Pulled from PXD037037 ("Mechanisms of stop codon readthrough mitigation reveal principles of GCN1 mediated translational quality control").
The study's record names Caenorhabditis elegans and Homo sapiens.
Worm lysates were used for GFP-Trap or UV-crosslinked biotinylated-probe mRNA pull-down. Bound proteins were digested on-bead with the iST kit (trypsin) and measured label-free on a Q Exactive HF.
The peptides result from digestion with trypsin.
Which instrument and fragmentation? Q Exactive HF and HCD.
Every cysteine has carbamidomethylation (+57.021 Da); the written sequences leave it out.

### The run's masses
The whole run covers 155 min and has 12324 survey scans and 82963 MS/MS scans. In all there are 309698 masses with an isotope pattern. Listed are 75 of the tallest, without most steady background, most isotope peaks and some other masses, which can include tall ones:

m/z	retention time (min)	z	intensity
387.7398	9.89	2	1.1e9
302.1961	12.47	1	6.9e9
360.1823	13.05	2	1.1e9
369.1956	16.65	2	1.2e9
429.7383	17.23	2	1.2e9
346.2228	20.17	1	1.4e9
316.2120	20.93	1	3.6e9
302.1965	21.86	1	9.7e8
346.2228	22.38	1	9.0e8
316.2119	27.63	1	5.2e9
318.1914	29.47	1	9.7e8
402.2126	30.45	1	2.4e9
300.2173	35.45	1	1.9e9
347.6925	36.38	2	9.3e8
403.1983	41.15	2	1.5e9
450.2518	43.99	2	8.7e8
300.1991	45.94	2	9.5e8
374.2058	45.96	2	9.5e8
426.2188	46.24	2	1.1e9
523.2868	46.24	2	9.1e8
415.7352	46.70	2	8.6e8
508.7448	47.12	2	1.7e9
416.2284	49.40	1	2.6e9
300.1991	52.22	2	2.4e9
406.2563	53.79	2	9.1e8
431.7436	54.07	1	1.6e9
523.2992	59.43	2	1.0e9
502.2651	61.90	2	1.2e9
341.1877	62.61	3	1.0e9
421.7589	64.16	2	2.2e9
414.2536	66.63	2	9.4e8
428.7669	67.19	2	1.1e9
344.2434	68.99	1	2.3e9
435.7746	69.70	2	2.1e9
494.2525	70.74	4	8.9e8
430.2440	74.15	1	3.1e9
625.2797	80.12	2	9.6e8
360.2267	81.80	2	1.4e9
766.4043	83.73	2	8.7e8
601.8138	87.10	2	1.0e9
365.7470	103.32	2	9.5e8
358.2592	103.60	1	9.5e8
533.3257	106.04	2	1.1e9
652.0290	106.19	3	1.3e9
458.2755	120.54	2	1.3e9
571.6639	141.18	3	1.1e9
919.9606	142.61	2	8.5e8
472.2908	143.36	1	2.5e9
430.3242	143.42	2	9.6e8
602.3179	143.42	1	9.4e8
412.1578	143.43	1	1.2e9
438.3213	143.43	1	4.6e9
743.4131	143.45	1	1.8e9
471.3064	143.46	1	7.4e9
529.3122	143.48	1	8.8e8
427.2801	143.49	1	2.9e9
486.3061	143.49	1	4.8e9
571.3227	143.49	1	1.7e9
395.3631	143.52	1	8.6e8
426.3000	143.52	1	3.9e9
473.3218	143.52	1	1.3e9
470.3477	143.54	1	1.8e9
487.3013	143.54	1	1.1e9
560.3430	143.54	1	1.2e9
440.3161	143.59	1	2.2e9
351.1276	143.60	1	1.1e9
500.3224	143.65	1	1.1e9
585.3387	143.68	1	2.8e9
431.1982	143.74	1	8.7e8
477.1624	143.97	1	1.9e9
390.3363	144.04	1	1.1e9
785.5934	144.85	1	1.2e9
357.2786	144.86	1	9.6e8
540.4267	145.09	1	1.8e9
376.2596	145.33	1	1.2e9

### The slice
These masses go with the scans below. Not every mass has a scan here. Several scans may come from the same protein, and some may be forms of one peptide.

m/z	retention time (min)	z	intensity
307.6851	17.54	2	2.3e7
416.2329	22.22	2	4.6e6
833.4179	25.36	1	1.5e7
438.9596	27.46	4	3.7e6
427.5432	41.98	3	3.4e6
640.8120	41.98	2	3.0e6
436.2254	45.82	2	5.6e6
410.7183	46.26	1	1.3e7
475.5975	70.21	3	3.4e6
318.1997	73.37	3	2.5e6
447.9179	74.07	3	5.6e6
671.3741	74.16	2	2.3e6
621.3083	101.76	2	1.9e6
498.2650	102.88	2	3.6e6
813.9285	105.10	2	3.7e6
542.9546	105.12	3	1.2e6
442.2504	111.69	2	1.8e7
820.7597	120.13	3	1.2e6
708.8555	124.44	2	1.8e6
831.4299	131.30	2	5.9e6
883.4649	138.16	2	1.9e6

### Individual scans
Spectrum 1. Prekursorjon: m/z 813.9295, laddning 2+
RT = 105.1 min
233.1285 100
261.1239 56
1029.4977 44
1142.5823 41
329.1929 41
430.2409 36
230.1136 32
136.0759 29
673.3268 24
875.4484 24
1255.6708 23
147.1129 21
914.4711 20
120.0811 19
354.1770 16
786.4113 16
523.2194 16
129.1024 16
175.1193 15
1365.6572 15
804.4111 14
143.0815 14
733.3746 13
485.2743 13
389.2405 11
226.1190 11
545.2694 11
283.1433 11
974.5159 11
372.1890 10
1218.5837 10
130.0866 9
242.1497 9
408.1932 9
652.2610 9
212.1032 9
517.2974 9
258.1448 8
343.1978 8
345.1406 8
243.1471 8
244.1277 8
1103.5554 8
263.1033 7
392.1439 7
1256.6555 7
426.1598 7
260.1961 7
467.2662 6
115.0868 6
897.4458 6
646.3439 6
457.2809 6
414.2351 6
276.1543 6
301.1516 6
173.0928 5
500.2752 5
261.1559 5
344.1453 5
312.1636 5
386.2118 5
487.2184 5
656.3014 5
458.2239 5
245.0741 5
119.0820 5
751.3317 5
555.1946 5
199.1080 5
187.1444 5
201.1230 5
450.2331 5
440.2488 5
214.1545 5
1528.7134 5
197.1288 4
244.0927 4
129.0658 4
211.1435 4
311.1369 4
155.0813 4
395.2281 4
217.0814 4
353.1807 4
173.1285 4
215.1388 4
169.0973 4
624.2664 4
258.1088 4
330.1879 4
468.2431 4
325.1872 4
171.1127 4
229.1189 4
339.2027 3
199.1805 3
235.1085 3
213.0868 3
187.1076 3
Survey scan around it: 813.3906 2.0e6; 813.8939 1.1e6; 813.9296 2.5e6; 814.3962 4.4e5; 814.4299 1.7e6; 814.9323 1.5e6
Interpreted peaks: a2 = 115.09 | b2 = 143.08 | y1 = 175.12 | b3-H2O = 226.12 | b3 = 244.13 | internal ATQ-H2O = 283.14 | internal ATQ = 301.15 | y3-NH3 = 312.16 | internal TQL-H2O = 325.19 | y3 = 329.19 | internal TQL = 343.20 | internal QDT = 345.14 | b4-H2O = 354.18 | b4 = 372.19 | internal ATQL = 414.24 | y4 = 430.24 | a5 = 457.28 | internal IQDT = 458.22 | b5-H2O = 467.27 | b5-NH3 = 468.24 | b5 = 485.27 | y5 = 545.27 | y6-NH3 = 656.30 | y6 = 673.33 | y7 = 786.41 | y8-NH3 = 897.45 | y8 = 914.47 | y9 = 1029.50 | y10 = 1142.58 | y11 = 1255.67
Match: AATQLLDQIQDTPGR (prob. 0.99)
From: Adr-2-binding protein 1 (adbp-1, G5EDW1)

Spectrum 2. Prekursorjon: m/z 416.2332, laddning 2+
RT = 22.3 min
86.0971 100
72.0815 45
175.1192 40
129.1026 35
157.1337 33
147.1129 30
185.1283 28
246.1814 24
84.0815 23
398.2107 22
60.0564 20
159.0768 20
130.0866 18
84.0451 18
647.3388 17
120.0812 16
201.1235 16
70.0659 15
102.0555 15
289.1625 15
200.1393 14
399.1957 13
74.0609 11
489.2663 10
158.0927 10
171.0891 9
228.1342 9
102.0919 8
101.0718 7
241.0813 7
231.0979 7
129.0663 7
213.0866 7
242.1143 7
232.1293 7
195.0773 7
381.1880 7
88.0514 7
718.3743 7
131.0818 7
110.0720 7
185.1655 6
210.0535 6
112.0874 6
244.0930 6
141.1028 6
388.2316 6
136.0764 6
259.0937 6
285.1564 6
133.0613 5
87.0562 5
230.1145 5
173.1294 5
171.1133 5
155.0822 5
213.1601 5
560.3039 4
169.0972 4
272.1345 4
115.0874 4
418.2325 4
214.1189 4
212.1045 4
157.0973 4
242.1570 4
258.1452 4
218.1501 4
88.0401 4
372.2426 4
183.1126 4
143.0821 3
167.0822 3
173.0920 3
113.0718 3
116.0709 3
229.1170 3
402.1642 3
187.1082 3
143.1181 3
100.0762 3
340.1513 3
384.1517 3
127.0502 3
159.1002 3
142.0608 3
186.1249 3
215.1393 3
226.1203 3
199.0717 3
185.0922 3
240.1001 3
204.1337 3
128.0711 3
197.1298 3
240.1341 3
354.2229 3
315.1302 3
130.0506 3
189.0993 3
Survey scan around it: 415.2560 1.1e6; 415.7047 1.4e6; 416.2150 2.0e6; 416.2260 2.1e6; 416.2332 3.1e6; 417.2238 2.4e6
Interpreted peaks: imm V = 72.08 | imm K-NH3 = 84.08 | imm L/I = 86.10 | imm D = 88.04 | y1-H2O = 129.10 | y1-NH3 = 130.09 | y1 = 147.11 | a2 = 157.13 | b2 = 185.13 | internal ASA-H2O = 212.10 | internal ASA = 230.11 | internal AGD = 244.09 | y2 = 246.18 | internal AAGD = 315.13 | y4 = 418.23 | y5 = 489.27 | y6 = 560.30 | y7 = 647.34 | y8 = 718.37
Match: LASAAGDVK (prob. 0.99)
From: Signal recognition particle subunit SRP68 (srpa-68, Q20822)

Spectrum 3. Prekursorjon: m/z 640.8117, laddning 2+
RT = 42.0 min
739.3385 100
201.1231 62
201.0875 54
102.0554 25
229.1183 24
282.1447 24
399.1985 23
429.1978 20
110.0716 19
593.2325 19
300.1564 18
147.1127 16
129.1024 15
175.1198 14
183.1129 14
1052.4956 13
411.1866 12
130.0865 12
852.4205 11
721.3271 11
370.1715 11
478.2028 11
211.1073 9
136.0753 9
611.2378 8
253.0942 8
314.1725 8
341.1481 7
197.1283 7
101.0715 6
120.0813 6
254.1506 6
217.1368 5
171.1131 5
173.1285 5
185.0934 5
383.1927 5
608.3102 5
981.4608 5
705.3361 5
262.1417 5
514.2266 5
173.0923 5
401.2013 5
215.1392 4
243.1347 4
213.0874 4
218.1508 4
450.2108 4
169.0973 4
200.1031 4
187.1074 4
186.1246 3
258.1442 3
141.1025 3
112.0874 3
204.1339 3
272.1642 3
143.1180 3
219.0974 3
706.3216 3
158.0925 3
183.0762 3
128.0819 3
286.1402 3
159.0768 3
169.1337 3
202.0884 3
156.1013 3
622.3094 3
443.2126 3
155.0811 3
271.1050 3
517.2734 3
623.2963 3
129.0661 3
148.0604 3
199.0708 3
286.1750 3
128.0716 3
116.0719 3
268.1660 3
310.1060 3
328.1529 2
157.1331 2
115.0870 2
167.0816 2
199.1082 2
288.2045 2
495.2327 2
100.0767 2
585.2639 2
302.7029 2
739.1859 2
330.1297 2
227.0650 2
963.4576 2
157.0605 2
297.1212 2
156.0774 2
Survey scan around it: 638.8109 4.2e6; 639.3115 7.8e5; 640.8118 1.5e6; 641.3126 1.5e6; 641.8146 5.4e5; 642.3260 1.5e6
Interpreted peaks: internal GA-CO = 101.07 | a1 = 102.06 | imm H = 110.07 | internal GA = 129.07 | y1-H2O = 129.10 | y1-NH3 = 130.09 | internal VA-CO = 143.12 | y1 = 147.11 | internal PG = 155.08 | internal VA = 171.11 | internal AE-CO = 173.09 | internal AE-H2O = 183.08 | internal AE = 201.09 | a2 = 201.12 | internal AE isotope = 202.09 | b2-H2O = 211.11 | internal EI-CO = 215.14 | b2 = 229.12 | internal EI = 243.13 | internal DH = 253.09 | y2 = 262.14 | internal IPG = 268.17 | a3 = 272.16 | b3-H2O = 282.14 | b3 = 300.16 | internal AEI = 314.17 | internal PGAD = 341.15 | y7 2+ = 370.17 | y3 = 399.20 | a4 = 401.20 | b4-H2O = 411.19 | b4 = 429.20 | internal PGADH = 478.20 | y4 = 514.23 | y5 = 585.26 | internal PGADHD = 593.23 | y7-H2O = 721.33 | y7 = 739.34 | y8 = 852.42 | y9-H2O = 963.46 | y9 = 981.46 | y10 = 1052.50
Match: EVAEIPGADHDK (prob. 0.99)
From: Signal recognition particle subunit SRP68 (srpa-68, Q20822)

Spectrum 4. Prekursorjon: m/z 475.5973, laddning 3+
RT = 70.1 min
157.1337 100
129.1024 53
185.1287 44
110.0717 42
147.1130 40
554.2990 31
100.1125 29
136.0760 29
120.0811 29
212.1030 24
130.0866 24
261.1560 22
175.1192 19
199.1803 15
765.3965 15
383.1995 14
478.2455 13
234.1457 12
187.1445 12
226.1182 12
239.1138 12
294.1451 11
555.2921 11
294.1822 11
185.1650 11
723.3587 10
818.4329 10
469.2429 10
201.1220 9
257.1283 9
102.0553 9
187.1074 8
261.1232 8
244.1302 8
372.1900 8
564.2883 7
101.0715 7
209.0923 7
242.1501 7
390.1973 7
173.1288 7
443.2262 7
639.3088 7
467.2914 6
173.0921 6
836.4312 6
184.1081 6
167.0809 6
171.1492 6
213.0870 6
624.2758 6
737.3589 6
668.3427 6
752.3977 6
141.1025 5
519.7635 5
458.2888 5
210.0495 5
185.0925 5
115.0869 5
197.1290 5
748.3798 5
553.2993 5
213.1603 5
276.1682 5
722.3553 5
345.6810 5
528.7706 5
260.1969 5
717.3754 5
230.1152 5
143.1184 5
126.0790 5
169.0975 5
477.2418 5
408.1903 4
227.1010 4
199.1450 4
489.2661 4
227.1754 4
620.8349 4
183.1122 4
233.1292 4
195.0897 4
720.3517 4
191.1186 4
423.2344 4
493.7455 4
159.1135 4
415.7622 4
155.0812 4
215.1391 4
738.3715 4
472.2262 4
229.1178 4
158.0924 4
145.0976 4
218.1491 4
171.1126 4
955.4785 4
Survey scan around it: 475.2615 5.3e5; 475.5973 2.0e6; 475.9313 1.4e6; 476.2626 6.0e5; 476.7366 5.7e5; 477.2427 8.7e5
Interpreted peaks: imm E = 102.06 | imm H = 110.07 | y1-H2O = 129.10 | y1-NH3 = 130.09 | y1 = 147.11 | a2 = 157.13 | b2 = 185.13 | y2-NH3 = 244.13 | y2 = 261.16 | y3-H2O = 372.19 | y3 = 390.20 | internal IATH = 423.23 | y8-H2O 2+ = 469.24 | y8 2+ = 478.25 | y4 = 489.27 | y9-H2O 2+ = 519.76 | y9 2+ = 528.77 | y10 2+ = 564.29 | y11 2+ = 620.83 | y6 = 717.38 | y7 = 818.43 | y8 = 955.48
Match: ALIATHTDLVENK (prob. 0.99)
From: Thioredoxin domain-containing protein (txdc-15, Q18810)

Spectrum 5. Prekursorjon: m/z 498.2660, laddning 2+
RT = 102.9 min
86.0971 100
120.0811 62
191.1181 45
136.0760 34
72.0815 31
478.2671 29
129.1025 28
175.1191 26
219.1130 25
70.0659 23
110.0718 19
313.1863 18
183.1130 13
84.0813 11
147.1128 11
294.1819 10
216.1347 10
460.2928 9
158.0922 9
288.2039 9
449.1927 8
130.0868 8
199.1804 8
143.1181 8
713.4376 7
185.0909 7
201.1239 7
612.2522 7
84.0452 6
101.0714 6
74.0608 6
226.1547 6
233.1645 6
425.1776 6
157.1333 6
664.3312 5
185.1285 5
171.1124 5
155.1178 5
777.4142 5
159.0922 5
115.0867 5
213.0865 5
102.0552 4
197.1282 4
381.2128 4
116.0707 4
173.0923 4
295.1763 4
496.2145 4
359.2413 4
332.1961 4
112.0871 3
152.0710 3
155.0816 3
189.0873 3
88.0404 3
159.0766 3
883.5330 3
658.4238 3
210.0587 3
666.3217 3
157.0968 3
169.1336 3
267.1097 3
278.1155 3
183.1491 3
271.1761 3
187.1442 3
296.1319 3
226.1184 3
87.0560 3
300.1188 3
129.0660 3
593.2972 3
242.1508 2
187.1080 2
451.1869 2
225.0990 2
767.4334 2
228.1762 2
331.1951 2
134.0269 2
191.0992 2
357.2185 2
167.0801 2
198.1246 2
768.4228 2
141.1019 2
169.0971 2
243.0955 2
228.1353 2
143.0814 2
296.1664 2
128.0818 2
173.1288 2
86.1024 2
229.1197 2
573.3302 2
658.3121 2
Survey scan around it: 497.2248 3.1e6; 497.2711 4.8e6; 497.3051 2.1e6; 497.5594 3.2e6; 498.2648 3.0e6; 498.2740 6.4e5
Interpreted peaks: imm P = 70.07 | imm K-NH3 = 84.08 | imm L/I = 86.10 | imm D = 88.04 | imm F = 120.08 | a2 = 191.12 | b2 = 219.11 | y2 = 294.18 | internal PSK-H2O = 295.18 | internal DPS = 300.12 | internal PSK = 313.19 | b3 = 332.20 | y3 = 381.21 | y4 = 478.27 | y5 = 593.30 | y6 = 664.33 | y7 = 777.41
Match: AFIADPSKF (prob. 0.80) or something unlisted (prob. 0.20)
From: Large ribosomal subunit protein uL10 (rplp-0, Q93572), if the peptide is right

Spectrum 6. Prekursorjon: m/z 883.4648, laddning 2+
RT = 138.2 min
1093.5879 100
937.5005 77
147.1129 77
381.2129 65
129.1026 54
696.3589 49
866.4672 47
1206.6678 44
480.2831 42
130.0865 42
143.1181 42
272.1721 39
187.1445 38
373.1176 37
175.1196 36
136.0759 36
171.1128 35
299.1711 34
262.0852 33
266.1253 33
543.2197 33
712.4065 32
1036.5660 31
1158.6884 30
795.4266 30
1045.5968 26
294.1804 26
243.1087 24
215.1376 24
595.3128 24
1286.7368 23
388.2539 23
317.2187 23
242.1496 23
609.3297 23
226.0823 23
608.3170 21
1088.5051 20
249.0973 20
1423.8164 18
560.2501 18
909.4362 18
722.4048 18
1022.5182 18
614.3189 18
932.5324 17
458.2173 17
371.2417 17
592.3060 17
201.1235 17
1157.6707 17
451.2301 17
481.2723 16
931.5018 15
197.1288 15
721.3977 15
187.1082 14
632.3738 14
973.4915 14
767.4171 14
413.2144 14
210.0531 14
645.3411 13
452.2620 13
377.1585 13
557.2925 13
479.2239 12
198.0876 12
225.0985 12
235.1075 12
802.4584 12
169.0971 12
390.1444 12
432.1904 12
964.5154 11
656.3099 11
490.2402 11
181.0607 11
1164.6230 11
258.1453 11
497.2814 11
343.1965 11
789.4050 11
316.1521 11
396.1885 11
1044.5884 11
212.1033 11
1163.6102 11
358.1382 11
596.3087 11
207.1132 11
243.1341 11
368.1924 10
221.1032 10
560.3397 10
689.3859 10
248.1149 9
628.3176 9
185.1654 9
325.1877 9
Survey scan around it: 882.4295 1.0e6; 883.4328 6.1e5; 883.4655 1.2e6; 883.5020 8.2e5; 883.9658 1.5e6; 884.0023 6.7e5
Interpreted peaks: y1-H2O = 129.10 | y1-NH3 = 130.09 | a2 = 143.12 | y1 = 147.11 | b2 = 171.11 | internal VAA = 242.15 | y2 = 294.18 | b3 = 299.17 | internal VTD = 316.15 | internal AAVT = 343.20 | y3 = 381.21 | internal QNM(+15.99) = 390.14 | b4-NH3 = 396.19 | b4 = 413.21 | internal NM(+15.99)LG = 432.19 | y4 = 480.28 | b5-NH3 = 543.22 | b5 = 560.25 | y5 = 595.31 | b6-NH3 = 656.31 | y6 = 696.36 | y15-H2O 2+ = 789.41 | y7 = 795.43 | y8 = 866.47 | y9 = 937.50 | y10 = 1036.57 | y11 = 1093.59 | y12 = 1206.67
Match: GLQNM(+15.99)LGVAAVTDVSFK (prob. 0.99)
From: Large ribosomal subunit protein uL10 (rplp-0, Q93572)

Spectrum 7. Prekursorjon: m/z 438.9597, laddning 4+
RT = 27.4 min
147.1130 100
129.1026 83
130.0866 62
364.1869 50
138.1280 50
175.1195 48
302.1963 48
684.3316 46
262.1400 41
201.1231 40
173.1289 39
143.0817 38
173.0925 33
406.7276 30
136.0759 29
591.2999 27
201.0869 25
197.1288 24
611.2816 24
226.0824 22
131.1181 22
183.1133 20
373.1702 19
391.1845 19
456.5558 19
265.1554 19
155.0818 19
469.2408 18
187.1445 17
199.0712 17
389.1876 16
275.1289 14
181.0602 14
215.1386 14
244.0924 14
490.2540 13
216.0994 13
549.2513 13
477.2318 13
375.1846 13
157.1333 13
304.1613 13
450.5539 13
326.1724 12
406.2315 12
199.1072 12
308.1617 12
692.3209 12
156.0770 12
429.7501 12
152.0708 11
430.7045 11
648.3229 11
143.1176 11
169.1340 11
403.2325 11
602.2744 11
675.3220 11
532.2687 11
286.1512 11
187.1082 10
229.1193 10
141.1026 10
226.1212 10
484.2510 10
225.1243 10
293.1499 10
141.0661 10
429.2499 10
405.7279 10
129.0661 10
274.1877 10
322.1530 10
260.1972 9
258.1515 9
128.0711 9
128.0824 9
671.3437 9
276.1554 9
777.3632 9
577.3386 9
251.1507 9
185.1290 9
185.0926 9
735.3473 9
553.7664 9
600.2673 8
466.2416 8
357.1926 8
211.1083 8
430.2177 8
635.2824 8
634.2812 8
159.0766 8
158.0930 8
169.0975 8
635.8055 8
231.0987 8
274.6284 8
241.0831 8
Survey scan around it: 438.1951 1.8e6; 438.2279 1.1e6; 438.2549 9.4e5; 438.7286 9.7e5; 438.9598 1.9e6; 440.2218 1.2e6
Interpreted peaks: y1-H2O = 129.10 | y1-NH3 = 130.09 | b2 = 143.08 | y1 = 147.11 | y2 = 262.14 | y3-H2O = 373.17 | y3 = 391.18 | y12 3+ = 456.56 | y4 = 490.25 | y5 = 591.30 | y11 2+ = 635.81 | y12-H2O 2+ = 675.32 | y12 2+ = 684.33
Match: AAENPADREAHTVEDK (prob. 0.99)
From: Saposin B-type domain-containing protein (spp-14, Q2XN18)

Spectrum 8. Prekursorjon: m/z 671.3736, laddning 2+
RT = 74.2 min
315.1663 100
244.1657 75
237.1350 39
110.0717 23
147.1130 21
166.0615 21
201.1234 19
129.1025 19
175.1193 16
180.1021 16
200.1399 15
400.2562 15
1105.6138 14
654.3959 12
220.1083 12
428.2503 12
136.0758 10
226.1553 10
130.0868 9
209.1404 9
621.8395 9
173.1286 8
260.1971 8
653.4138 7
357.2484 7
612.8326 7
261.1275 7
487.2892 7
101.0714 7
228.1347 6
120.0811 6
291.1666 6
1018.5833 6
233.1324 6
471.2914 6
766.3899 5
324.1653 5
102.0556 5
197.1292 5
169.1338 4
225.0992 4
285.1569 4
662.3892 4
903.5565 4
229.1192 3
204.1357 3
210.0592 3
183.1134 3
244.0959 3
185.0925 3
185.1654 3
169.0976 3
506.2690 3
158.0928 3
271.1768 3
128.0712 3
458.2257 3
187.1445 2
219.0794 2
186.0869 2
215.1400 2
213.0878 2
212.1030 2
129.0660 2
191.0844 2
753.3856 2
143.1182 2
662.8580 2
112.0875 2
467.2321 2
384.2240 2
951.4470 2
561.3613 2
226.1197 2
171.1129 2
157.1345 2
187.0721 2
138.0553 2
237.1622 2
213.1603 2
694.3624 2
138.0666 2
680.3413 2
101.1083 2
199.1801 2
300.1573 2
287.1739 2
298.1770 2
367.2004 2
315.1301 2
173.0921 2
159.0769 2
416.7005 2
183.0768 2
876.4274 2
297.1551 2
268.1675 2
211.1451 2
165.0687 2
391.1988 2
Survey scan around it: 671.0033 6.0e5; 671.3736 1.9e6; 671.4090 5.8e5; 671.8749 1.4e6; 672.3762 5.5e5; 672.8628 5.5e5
Interpreted peaks: imm K = 101.11 | imm H = 110.07 | y1-H2O = 129.10 | y1-NH3 = 130.09 | y1 = 147.11 | a2 = 209.14 | b2 = 237.14 | y2 = 260.20 | b3 = 324.17 | b8 2+ = 391.20 | y5 = 561.36 | y12-H2O 2+ = 612.83 | y12 2+ = 621.84 | parent-NH3 2+ = 662.86 | b7 = 680.34 | y9 = 903.56 | b10-H2O = 951.45 | y10 = 1018.58 | y11 = 1105.61
Match: VHSN(+0.98)GAITSTILK (prob. 0.99)
From: Protein tfg-1 (tfg-1, Q9U1W1)

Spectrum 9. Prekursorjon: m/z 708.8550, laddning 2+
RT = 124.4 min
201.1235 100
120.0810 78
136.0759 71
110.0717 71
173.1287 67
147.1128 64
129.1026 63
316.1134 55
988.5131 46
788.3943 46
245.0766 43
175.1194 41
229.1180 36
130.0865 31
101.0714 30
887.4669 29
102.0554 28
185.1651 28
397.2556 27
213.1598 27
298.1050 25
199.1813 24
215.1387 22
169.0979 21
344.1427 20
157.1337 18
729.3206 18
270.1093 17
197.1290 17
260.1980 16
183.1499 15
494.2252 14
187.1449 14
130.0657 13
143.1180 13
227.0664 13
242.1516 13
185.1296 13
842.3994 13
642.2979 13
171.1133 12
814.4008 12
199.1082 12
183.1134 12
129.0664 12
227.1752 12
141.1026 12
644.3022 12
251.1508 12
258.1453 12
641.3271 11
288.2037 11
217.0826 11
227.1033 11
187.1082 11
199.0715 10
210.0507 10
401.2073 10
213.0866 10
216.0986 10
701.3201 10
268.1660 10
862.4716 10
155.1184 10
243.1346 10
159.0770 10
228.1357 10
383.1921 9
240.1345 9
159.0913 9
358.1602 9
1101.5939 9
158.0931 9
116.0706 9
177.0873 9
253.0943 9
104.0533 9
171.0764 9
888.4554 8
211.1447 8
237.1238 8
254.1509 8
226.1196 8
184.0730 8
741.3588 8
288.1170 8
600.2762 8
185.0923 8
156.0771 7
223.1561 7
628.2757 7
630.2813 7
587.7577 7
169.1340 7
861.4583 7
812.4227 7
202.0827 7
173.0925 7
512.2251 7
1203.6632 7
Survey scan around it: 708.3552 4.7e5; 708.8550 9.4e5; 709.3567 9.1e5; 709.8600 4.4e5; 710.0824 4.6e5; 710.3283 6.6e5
Interpreted peaks: a1 = 102.06 | imm H = 110.07 | imm F = 120.08 | y1-H2O = 129.10 | y1-NH3 = 130.09 | y1 = 147.11 | a2 = 217.08 | b2-H2O = 227.07 | b2 = 245.08 | y2 = 260.20 | a3 = 288.12 | b3-H2O = 298.11 | b3 = 316.11 | y3 = 397.26 | y5 = 641.33 | y6 = 788.39 | y7 = 887.47 | y8 = 988.51 | y9 = 1101.59
Match: EDALTVFEDHIK (prob. 0.99)
From: WW domain-containing protein ZK1098.1 (prp-40, P34600)

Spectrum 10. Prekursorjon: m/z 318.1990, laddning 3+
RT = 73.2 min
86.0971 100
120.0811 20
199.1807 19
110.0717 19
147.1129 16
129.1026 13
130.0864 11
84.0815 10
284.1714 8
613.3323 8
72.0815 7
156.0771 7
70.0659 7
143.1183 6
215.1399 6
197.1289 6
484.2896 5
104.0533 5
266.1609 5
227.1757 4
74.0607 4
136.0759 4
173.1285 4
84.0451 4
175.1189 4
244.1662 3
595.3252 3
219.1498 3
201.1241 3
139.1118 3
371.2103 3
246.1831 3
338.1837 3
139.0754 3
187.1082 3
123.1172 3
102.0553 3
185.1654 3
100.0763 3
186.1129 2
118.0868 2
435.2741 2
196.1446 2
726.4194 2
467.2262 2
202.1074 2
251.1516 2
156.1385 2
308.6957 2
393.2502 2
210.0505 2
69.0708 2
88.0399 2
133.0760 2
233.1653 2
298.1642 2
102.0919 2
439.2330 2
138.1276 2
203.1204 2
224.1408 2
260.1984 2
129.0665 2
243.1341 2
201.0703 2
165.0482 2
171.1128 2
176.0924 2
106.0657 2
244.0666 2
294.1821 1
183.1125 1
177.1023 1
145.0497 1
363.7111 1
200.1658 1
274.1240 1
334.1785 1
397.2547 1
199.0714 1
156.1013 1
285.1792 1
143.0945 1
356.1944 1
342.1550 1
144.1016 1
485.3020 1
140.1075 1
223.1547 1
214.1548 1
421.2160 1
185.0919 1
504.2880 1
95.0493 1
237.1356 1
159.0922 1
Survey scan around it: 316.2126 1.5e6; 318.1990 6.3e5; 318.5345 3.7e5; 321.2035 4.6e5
Interpreted peaks: y1 2+ = 74.06 | imm E-H2O = 84.05 | imm K-NH3 = 84.08 | imm L/I = 86.10 | imm E = 102.06 | imm H = 110.07 | y1-H2O = 129.10 | y1-NH3 = 130.09 | y1 = 147.11 | internal SL-CO = 173.13 | internal SL-H2O = 183.11 | a2 = 199.18 | internal SL = 201.12 | internal LE-CO = 215.14 | internal LH-CO = 223.15 | b2 = 227.18 | internal LE = 243.13 | internal LH = 251.15 | y2-H2O = 266.16 | y2 = 284.17 | y5-H2O 2+ = 298.16 | internal SLH = 338.18 | y6 2+ = 363.71 | y3 = 397.25 | internal ESLH = 467.23 | y4 = 484.29 | y5-H2O = 595.33 | y5 = 613.33 | y6 = 726.42
Match: LLLESLHK (prob. 0.99)
From: WW domain-containing protein ZK1098.1 (prp-40, P34600)

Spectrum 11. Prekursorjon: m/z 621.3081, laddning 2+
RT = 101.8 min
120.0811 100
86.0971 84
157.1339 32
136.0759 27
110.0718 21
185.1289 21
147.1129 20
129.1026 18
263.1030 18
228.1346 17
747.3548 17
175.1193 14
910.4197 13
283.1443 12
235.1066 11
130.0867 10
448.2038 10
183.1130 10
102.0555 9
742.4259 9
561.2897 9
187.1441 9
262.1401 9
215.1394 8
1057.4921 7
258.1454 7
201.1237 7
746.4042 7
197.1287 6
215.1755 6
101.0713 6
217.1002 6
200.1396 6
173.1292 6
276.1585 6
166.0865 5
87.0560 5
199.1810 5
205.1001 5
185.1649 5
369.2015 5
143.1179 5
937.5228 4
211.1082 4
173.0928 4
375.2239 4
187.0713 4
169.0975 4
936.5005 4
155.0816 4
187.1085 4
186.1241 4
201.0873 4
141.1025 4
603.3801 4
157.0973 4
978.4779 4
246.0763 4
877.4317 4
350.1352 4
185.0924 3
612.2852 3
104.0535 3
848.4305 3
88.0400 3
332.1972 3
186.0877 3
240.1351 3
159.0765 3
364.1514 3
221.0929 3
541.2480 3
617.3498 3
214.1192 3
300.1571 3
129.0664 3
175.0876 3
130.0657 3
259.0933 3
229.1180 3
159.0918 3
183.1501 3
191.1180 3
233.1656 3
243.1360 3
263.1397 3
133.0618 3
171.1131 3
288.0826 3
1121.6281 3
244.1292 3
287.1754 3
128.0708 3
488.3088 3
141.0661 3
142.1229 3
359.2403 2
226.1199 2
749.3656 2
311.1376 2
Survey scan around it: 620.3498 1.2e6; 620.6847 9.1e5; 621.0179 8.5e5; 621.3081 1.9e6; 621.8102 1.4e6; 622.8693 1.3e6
Interpreted peaks: imm L/I = 86.10 | imm D = 88.04 | imm E = 102.06 | imm F = 120.08 | y1-H2O = 129.10 | y1-NH3 = 130.09 | imm Y = 136.08 | internal LG-CO = 143.12 | y1 = 147.11 | a2 = 157.13 | internal GE-CO = 159.08 | internal LG = 171.11 | b2 = 185.13 | internal GE = 187.07 | internal EL-CO = 215.14 | internal YG = 221.09 | internal EL = 243.14 | y2-H2O = 244.13 | y2 = 262.14 | internal FY-CO = 283.14 | internal GEL = 300.16 | internal FY = 311.14 | b3 = 332.20 | internal YGE = 350.14 | y4 = 448.20 | y5 = 561.29 | y7 = 747.35 | y8 = 910.42 | y9 = 1057.49
Match: ALFYGELGEDK (prob. 0.99)
From: BTB domain-containing protein (CELE_R10E4.1, Q21899)

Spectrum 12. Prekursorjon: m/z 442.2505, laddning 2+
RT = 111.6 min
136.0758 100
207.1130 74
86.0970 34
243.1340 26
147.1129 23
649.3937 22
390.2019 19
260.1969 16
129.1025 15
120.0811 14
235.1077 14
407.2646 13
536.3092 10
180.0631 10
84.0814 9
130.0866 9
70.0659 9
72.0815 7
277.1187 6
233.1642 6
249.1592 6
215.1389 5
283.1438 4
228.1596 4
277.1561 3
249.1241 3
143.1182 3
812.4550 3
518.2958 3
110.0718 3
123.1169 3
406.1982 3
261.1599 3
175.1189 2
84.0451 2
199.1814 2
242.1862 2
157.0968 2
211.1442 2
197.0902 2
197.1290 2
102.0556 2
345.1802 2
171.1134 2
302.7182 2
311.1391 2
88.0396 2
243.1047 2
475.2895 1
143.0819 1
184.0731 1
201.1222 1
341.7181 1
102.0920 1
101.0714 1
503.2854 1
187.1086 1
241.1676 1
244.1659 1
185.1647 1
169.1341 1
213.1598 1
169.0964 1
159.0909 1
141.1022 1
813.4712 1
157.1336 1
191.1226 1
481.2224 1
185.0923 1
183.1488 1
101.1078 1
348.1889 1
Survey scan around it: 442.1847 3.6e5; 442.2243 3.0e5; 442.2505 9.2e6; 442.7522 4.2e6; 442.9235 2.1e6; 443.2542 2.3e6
Interpreted peaks: imm E-H2O = 84.05 | imm K-NH3 = 84.08 | imm L/I = 86.10 | imm K = 101.11 | imm E = 102.06 | imm F = 120.08 | y1-H2O = 129.10 | y1-NH3 = 130.09 | imm Y = 136.08 | y1 = 147.11 | a2 = 207.11 | internal LE-CO = 215.14 | internal FL-CO = 233.16 | b2 = 235.11 | y2-H2O = 242.19 | internal LE = 243.13 | internal EF-CO = 249.12 | internal YL-CO = 249.16 | y2 = 260.20 | internal FL = 261.16 | internal EF = 277.12 | internal YL = 277.16 | b3 = 348.19 | internal LEF = 390.20 | internal YLE = 406.20 | y3 = 407.26 | internal LEFL = 503.29 | y4-H2O = 518.30 | y4 = 536.31 | y5 = 649.39 | y6 = 812.46
Match: AYLEFLK (prob. 0.99)
From: Signal recognition particle subunit SRP68 (srpa-68, Q20822)

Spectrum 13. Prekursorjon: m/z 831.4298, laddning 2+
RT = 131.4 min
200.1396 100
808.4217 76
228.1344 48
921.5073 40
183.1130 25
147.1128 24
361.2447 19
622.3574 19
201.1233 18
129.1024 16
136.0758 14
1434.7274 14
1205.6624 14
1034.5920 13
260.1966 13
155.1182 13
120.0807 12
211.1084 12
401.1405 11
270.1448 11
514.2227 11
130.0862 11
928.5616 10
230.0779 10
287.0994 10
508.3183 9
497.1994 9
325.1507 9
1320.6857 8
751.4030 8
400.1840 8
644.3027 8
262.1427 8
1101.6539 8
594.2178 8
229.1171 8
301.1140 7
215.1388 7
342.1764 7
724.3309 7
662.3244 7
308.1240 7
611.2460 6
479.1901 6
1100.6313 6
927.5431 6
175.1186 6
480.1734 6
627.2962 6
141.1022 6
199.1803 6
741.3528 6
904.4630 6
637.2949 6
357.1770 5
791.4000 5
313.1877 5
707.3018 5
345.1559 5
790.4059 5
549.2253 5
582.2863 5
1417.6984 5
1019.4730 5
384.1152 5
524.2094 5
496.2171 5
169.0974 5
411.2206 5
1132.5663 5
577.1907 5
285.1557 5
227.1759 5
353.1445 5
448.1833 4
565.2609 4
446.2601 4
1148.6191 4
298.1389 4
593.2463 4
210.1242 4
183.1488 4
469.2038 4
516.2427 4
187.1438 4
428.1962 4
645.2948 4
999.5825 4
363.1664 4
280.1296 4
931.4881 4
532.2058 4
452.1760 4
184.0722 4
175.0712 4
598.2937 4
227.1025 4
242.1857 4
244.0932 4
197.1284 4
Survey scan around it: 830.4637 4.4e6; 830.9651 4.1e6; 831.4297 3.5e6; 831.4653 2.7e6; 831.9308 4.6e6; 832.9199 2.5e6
Interpreted peaks: imm F = 120.08 | y1-H2O = 129.10 | y1-NH3 = 130.09 | y1 = 147.11 | internal TL-CO = 187.14 | internal TL-H2O = 197.13 | internal LI-CO = 199.18 | a2 = 200.14 | b2-H2O = 210.12 | b2-NH3 = 211.11 | internal TL = 215.14 | internal LI = 227.18 | b2 = 228.13 | internal ND = 230.08 | y2-H2O = 242.19 | internal EN = 244.09 | y2 = 260.20 | internal GNL = 285.16 | internal NDG = 287.10 | internal GEN = 301.11 | b3-NH3 = 325.15 | b3 = 342.18 | internal NFT-H2O = 345.16 | y3 = 361.24 | internal NFT = 363.17 | internal LNDG = 400.18 | internal NDGN = 401.14 | internal GENF = 448.18 | b5-H2O = 496.22 | b5-NH3 = 497.20 | y4 = 508.32 | b5 = 514.22 | b6-NH3 = 611.25 | y5 = 622.36 | b7-NH3 = 724.33 | b7 = 741.35 | y6 = 751.40 | y7-H2O = 790.41 | y7-NH3 = 791.40 | y7 = 808.42 | y8 = 921.51 | y9 = 1034.59 | y10 = 1148.62 | y11 = 1205.66 | y12 = 1320.69 | y13-NH3 = 1417.70 | y13 = 1434.73
Match: NLNDGNLIGENFTLK (prob. 0.99)
From: Embryonic developmental protein tofu-6 (tofu-6, Q09293)

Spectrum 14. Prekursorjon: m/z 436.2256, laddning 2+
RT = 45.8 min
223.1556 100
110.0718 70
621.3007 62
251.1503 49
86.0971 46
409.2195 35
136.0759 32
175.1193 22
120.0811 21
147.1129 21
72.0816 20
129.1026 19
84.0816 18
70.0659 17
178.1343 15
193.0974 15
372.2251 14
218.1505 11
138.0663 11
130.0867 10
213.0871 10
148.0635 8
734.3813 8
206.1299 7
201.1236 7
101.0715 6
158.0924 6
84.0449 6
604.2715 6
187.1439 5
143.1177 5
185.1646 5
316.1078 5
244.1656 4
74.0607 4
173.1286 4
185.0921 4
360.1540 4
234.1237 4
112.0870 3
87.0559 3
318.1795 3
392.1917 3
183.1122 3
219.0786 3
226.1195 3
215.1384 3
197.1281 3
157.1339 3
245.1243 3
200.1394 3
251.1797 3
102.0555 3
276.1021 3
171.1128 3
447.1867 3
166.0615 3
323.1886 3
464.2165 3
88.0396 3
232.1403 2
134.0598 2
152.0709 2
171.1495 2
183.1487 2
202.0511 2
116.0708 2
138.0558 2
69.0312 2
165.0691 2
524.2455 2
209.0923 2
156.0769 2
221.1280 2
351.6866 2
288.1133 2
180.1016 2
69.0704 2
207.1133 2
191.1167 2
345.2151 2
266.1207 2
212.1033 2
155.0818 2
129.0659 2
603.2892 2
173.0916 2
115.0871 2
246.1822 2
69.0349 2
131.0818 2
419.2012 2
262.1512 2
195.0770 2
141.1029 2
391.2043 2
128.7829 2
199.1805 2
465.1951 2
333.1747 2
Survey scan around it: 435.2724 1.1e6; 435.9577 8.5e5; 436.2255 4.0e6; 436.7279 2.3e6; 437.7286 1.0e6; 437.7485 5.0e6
Interpreted peaks: imm P = 70.07 | imm L/I = 86.10 | imm D = 88.04 | imm H = 110.07 | imm R-NH3 = 112.09 | imm F = 120.08 | y1-NH3 = 158.09 | y1 = 175.12 | internal PD-CO = 185.09 | internal PD = 213.09 | a2 = 223.16 | y2-NH3 = 245.12 | b2 = 251.15 | y2 = 262.15 | internal PDF = 360.15 | y3-H2O = 391.20 | y3-NH3 = 392.19 | y3 = 409.22 | internal PDFS = 447.19 | y4 = 524.25 | y5-H2O = 603.29 | y5-NH3 = 604.27 | y5 = 621.30 | y6 = 734.38
Match: HLPDFSR (prob. 0.99)
From: Bromodomain adjacent to zinc finger domain protein 2 (baz-2, Q23590)

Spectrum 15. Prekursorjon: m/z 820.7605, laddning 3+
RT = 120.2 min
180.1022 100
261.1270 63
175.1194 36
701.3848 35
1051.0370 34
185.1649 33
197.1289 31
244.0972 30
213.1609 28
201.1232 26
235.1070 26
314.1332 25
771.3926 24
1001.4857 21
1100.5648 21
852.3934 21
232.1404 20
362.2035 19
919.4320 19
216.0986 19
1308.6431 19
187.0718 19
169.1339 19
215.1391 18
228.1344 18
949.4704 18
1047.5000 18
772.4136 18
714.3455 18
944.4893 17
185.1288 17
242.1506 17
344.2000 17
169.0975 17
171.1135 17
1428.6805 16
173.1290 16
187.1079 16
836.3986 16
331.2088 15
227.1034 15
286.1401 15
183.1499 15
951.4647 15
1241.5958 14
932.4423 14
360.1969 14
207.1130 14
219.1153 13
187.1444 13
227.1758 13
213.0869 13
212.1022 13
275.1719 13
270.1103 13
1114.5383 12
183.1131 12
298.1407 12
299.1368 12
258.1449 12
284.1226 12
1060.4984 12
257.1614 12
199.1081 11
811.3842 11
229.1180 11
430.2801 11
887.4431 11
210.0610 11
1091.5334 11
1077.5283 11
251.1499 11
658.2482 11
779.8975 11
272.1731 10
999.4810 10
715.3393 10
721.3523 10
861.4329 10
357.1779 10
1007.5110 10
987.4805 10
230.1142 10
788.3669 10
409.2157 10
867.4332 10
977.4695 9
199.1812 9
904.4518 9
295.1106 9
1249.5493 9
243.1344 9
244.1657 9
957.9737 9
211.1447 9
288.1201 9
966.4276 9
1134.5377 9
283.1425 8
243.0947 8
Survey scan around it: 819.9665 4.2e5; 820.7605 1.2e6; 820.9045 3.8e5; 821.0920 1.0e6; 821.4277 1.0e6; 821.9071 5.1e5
Interpreted peaks: b2-CH4SO = 197.13 | y2-H2O = 257.16 | y2-NH3 = 258.14 | b2 = 261.13 | y2 = 275.17 | internal DAP = 284.12 | internal APE = 298.14 | internal DQL = 357.18 | b3 = 360.20 | y3 = 362.20 | y6 = 701.38 | y14-NH3 2+ = 771.39 | y7 = 772.41 | y14 2+ = 779.90 | b15-NH3 2+ = 836.40 | y8 = 887.44 | y17-NH3 2+ = 949.47 | y17 2+ = 957.97 | y9 = 1001.49 | y18 2+ = 1007.51 | y19 2+ = 1051.04 | y20 2+ = 1100.56 | y12 = 1308.64
Match: IM(+15.99)VSVDQLHLGHINDAPELSQK (prob. 0.99)
From: Inosine-5'-monophosphate dehydrogenase (T22D1.3, Q9GZH3)

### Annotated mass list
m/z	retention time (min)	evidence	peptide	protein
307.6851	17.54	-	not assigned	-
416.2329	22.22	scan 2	LASAAGDVK	srpa-68
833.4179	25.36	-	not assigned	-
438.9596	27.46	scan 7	AAENPADREAHTVEDK	spp-14
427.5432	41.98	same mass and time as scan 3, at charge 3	EVAEIPGADHDK	srpa-68
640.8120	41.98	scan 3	EVAEIPGADHDK	srpa-68
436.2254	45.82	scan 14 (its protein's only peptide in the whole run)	HLPDFSR	baz-2 (rests on one peptide)
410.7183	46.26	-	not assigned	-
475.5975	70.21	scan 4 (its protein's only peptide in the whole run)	ALIATHTDLVENK	txdc-15 (rests on one peptide)
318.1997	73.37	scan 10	LLLESLHK	prp-40
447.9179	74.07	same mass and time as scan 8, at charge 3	VHSN(+0.98)GAITSTILK	tfg-1
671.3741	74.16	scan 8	VHSN(+0.98)GAITSTILK	tfg-1
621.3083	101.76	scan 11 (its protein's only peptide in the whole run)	ALFYGELGEDK	BTB domain-containing protein (Q21899) (rests on one peptide)
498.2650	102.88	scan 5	AFIADPSKF (uncertain)	rplp-0, if the peptide is right
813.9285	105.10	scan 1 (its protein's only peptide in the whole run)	AATQLLDQIQDTPGR	adbp-1 (rests on one peptide)
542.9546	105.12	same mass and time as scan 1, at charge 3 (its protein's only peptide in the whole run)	AATQLLDQIQDTPGR	adbp-1 (rests on one peptide)
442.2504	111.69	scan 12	AYLEFLK	srpa-68
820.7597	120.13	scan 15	IM(+15.99)VSVDQLHLGHINDAPELSQK	T22D1.3
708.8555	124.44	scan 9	EDALTVFEDHIK	prp-40
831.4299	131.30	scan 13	NLNDGNLIGENFTLK	tofu-6
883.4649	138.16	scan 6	GLQNM(+15.99)LGVAAVTDVSFK	rplp-0

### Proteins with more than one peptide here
- Scans 2, 3 and 12: 3 peptides of Signal recognition particle subunit SRP68 (srpa-68, Q20822). These scans cover residues 346-352, 391-402 and 490-498 of its 622 residues.
- Scans 9 and 10: 2 peptides of WW domain-containing protein ZK1098.1 (prp-40, P34600). These scans cover residues 410-421 and 451-458 of its 724 residues.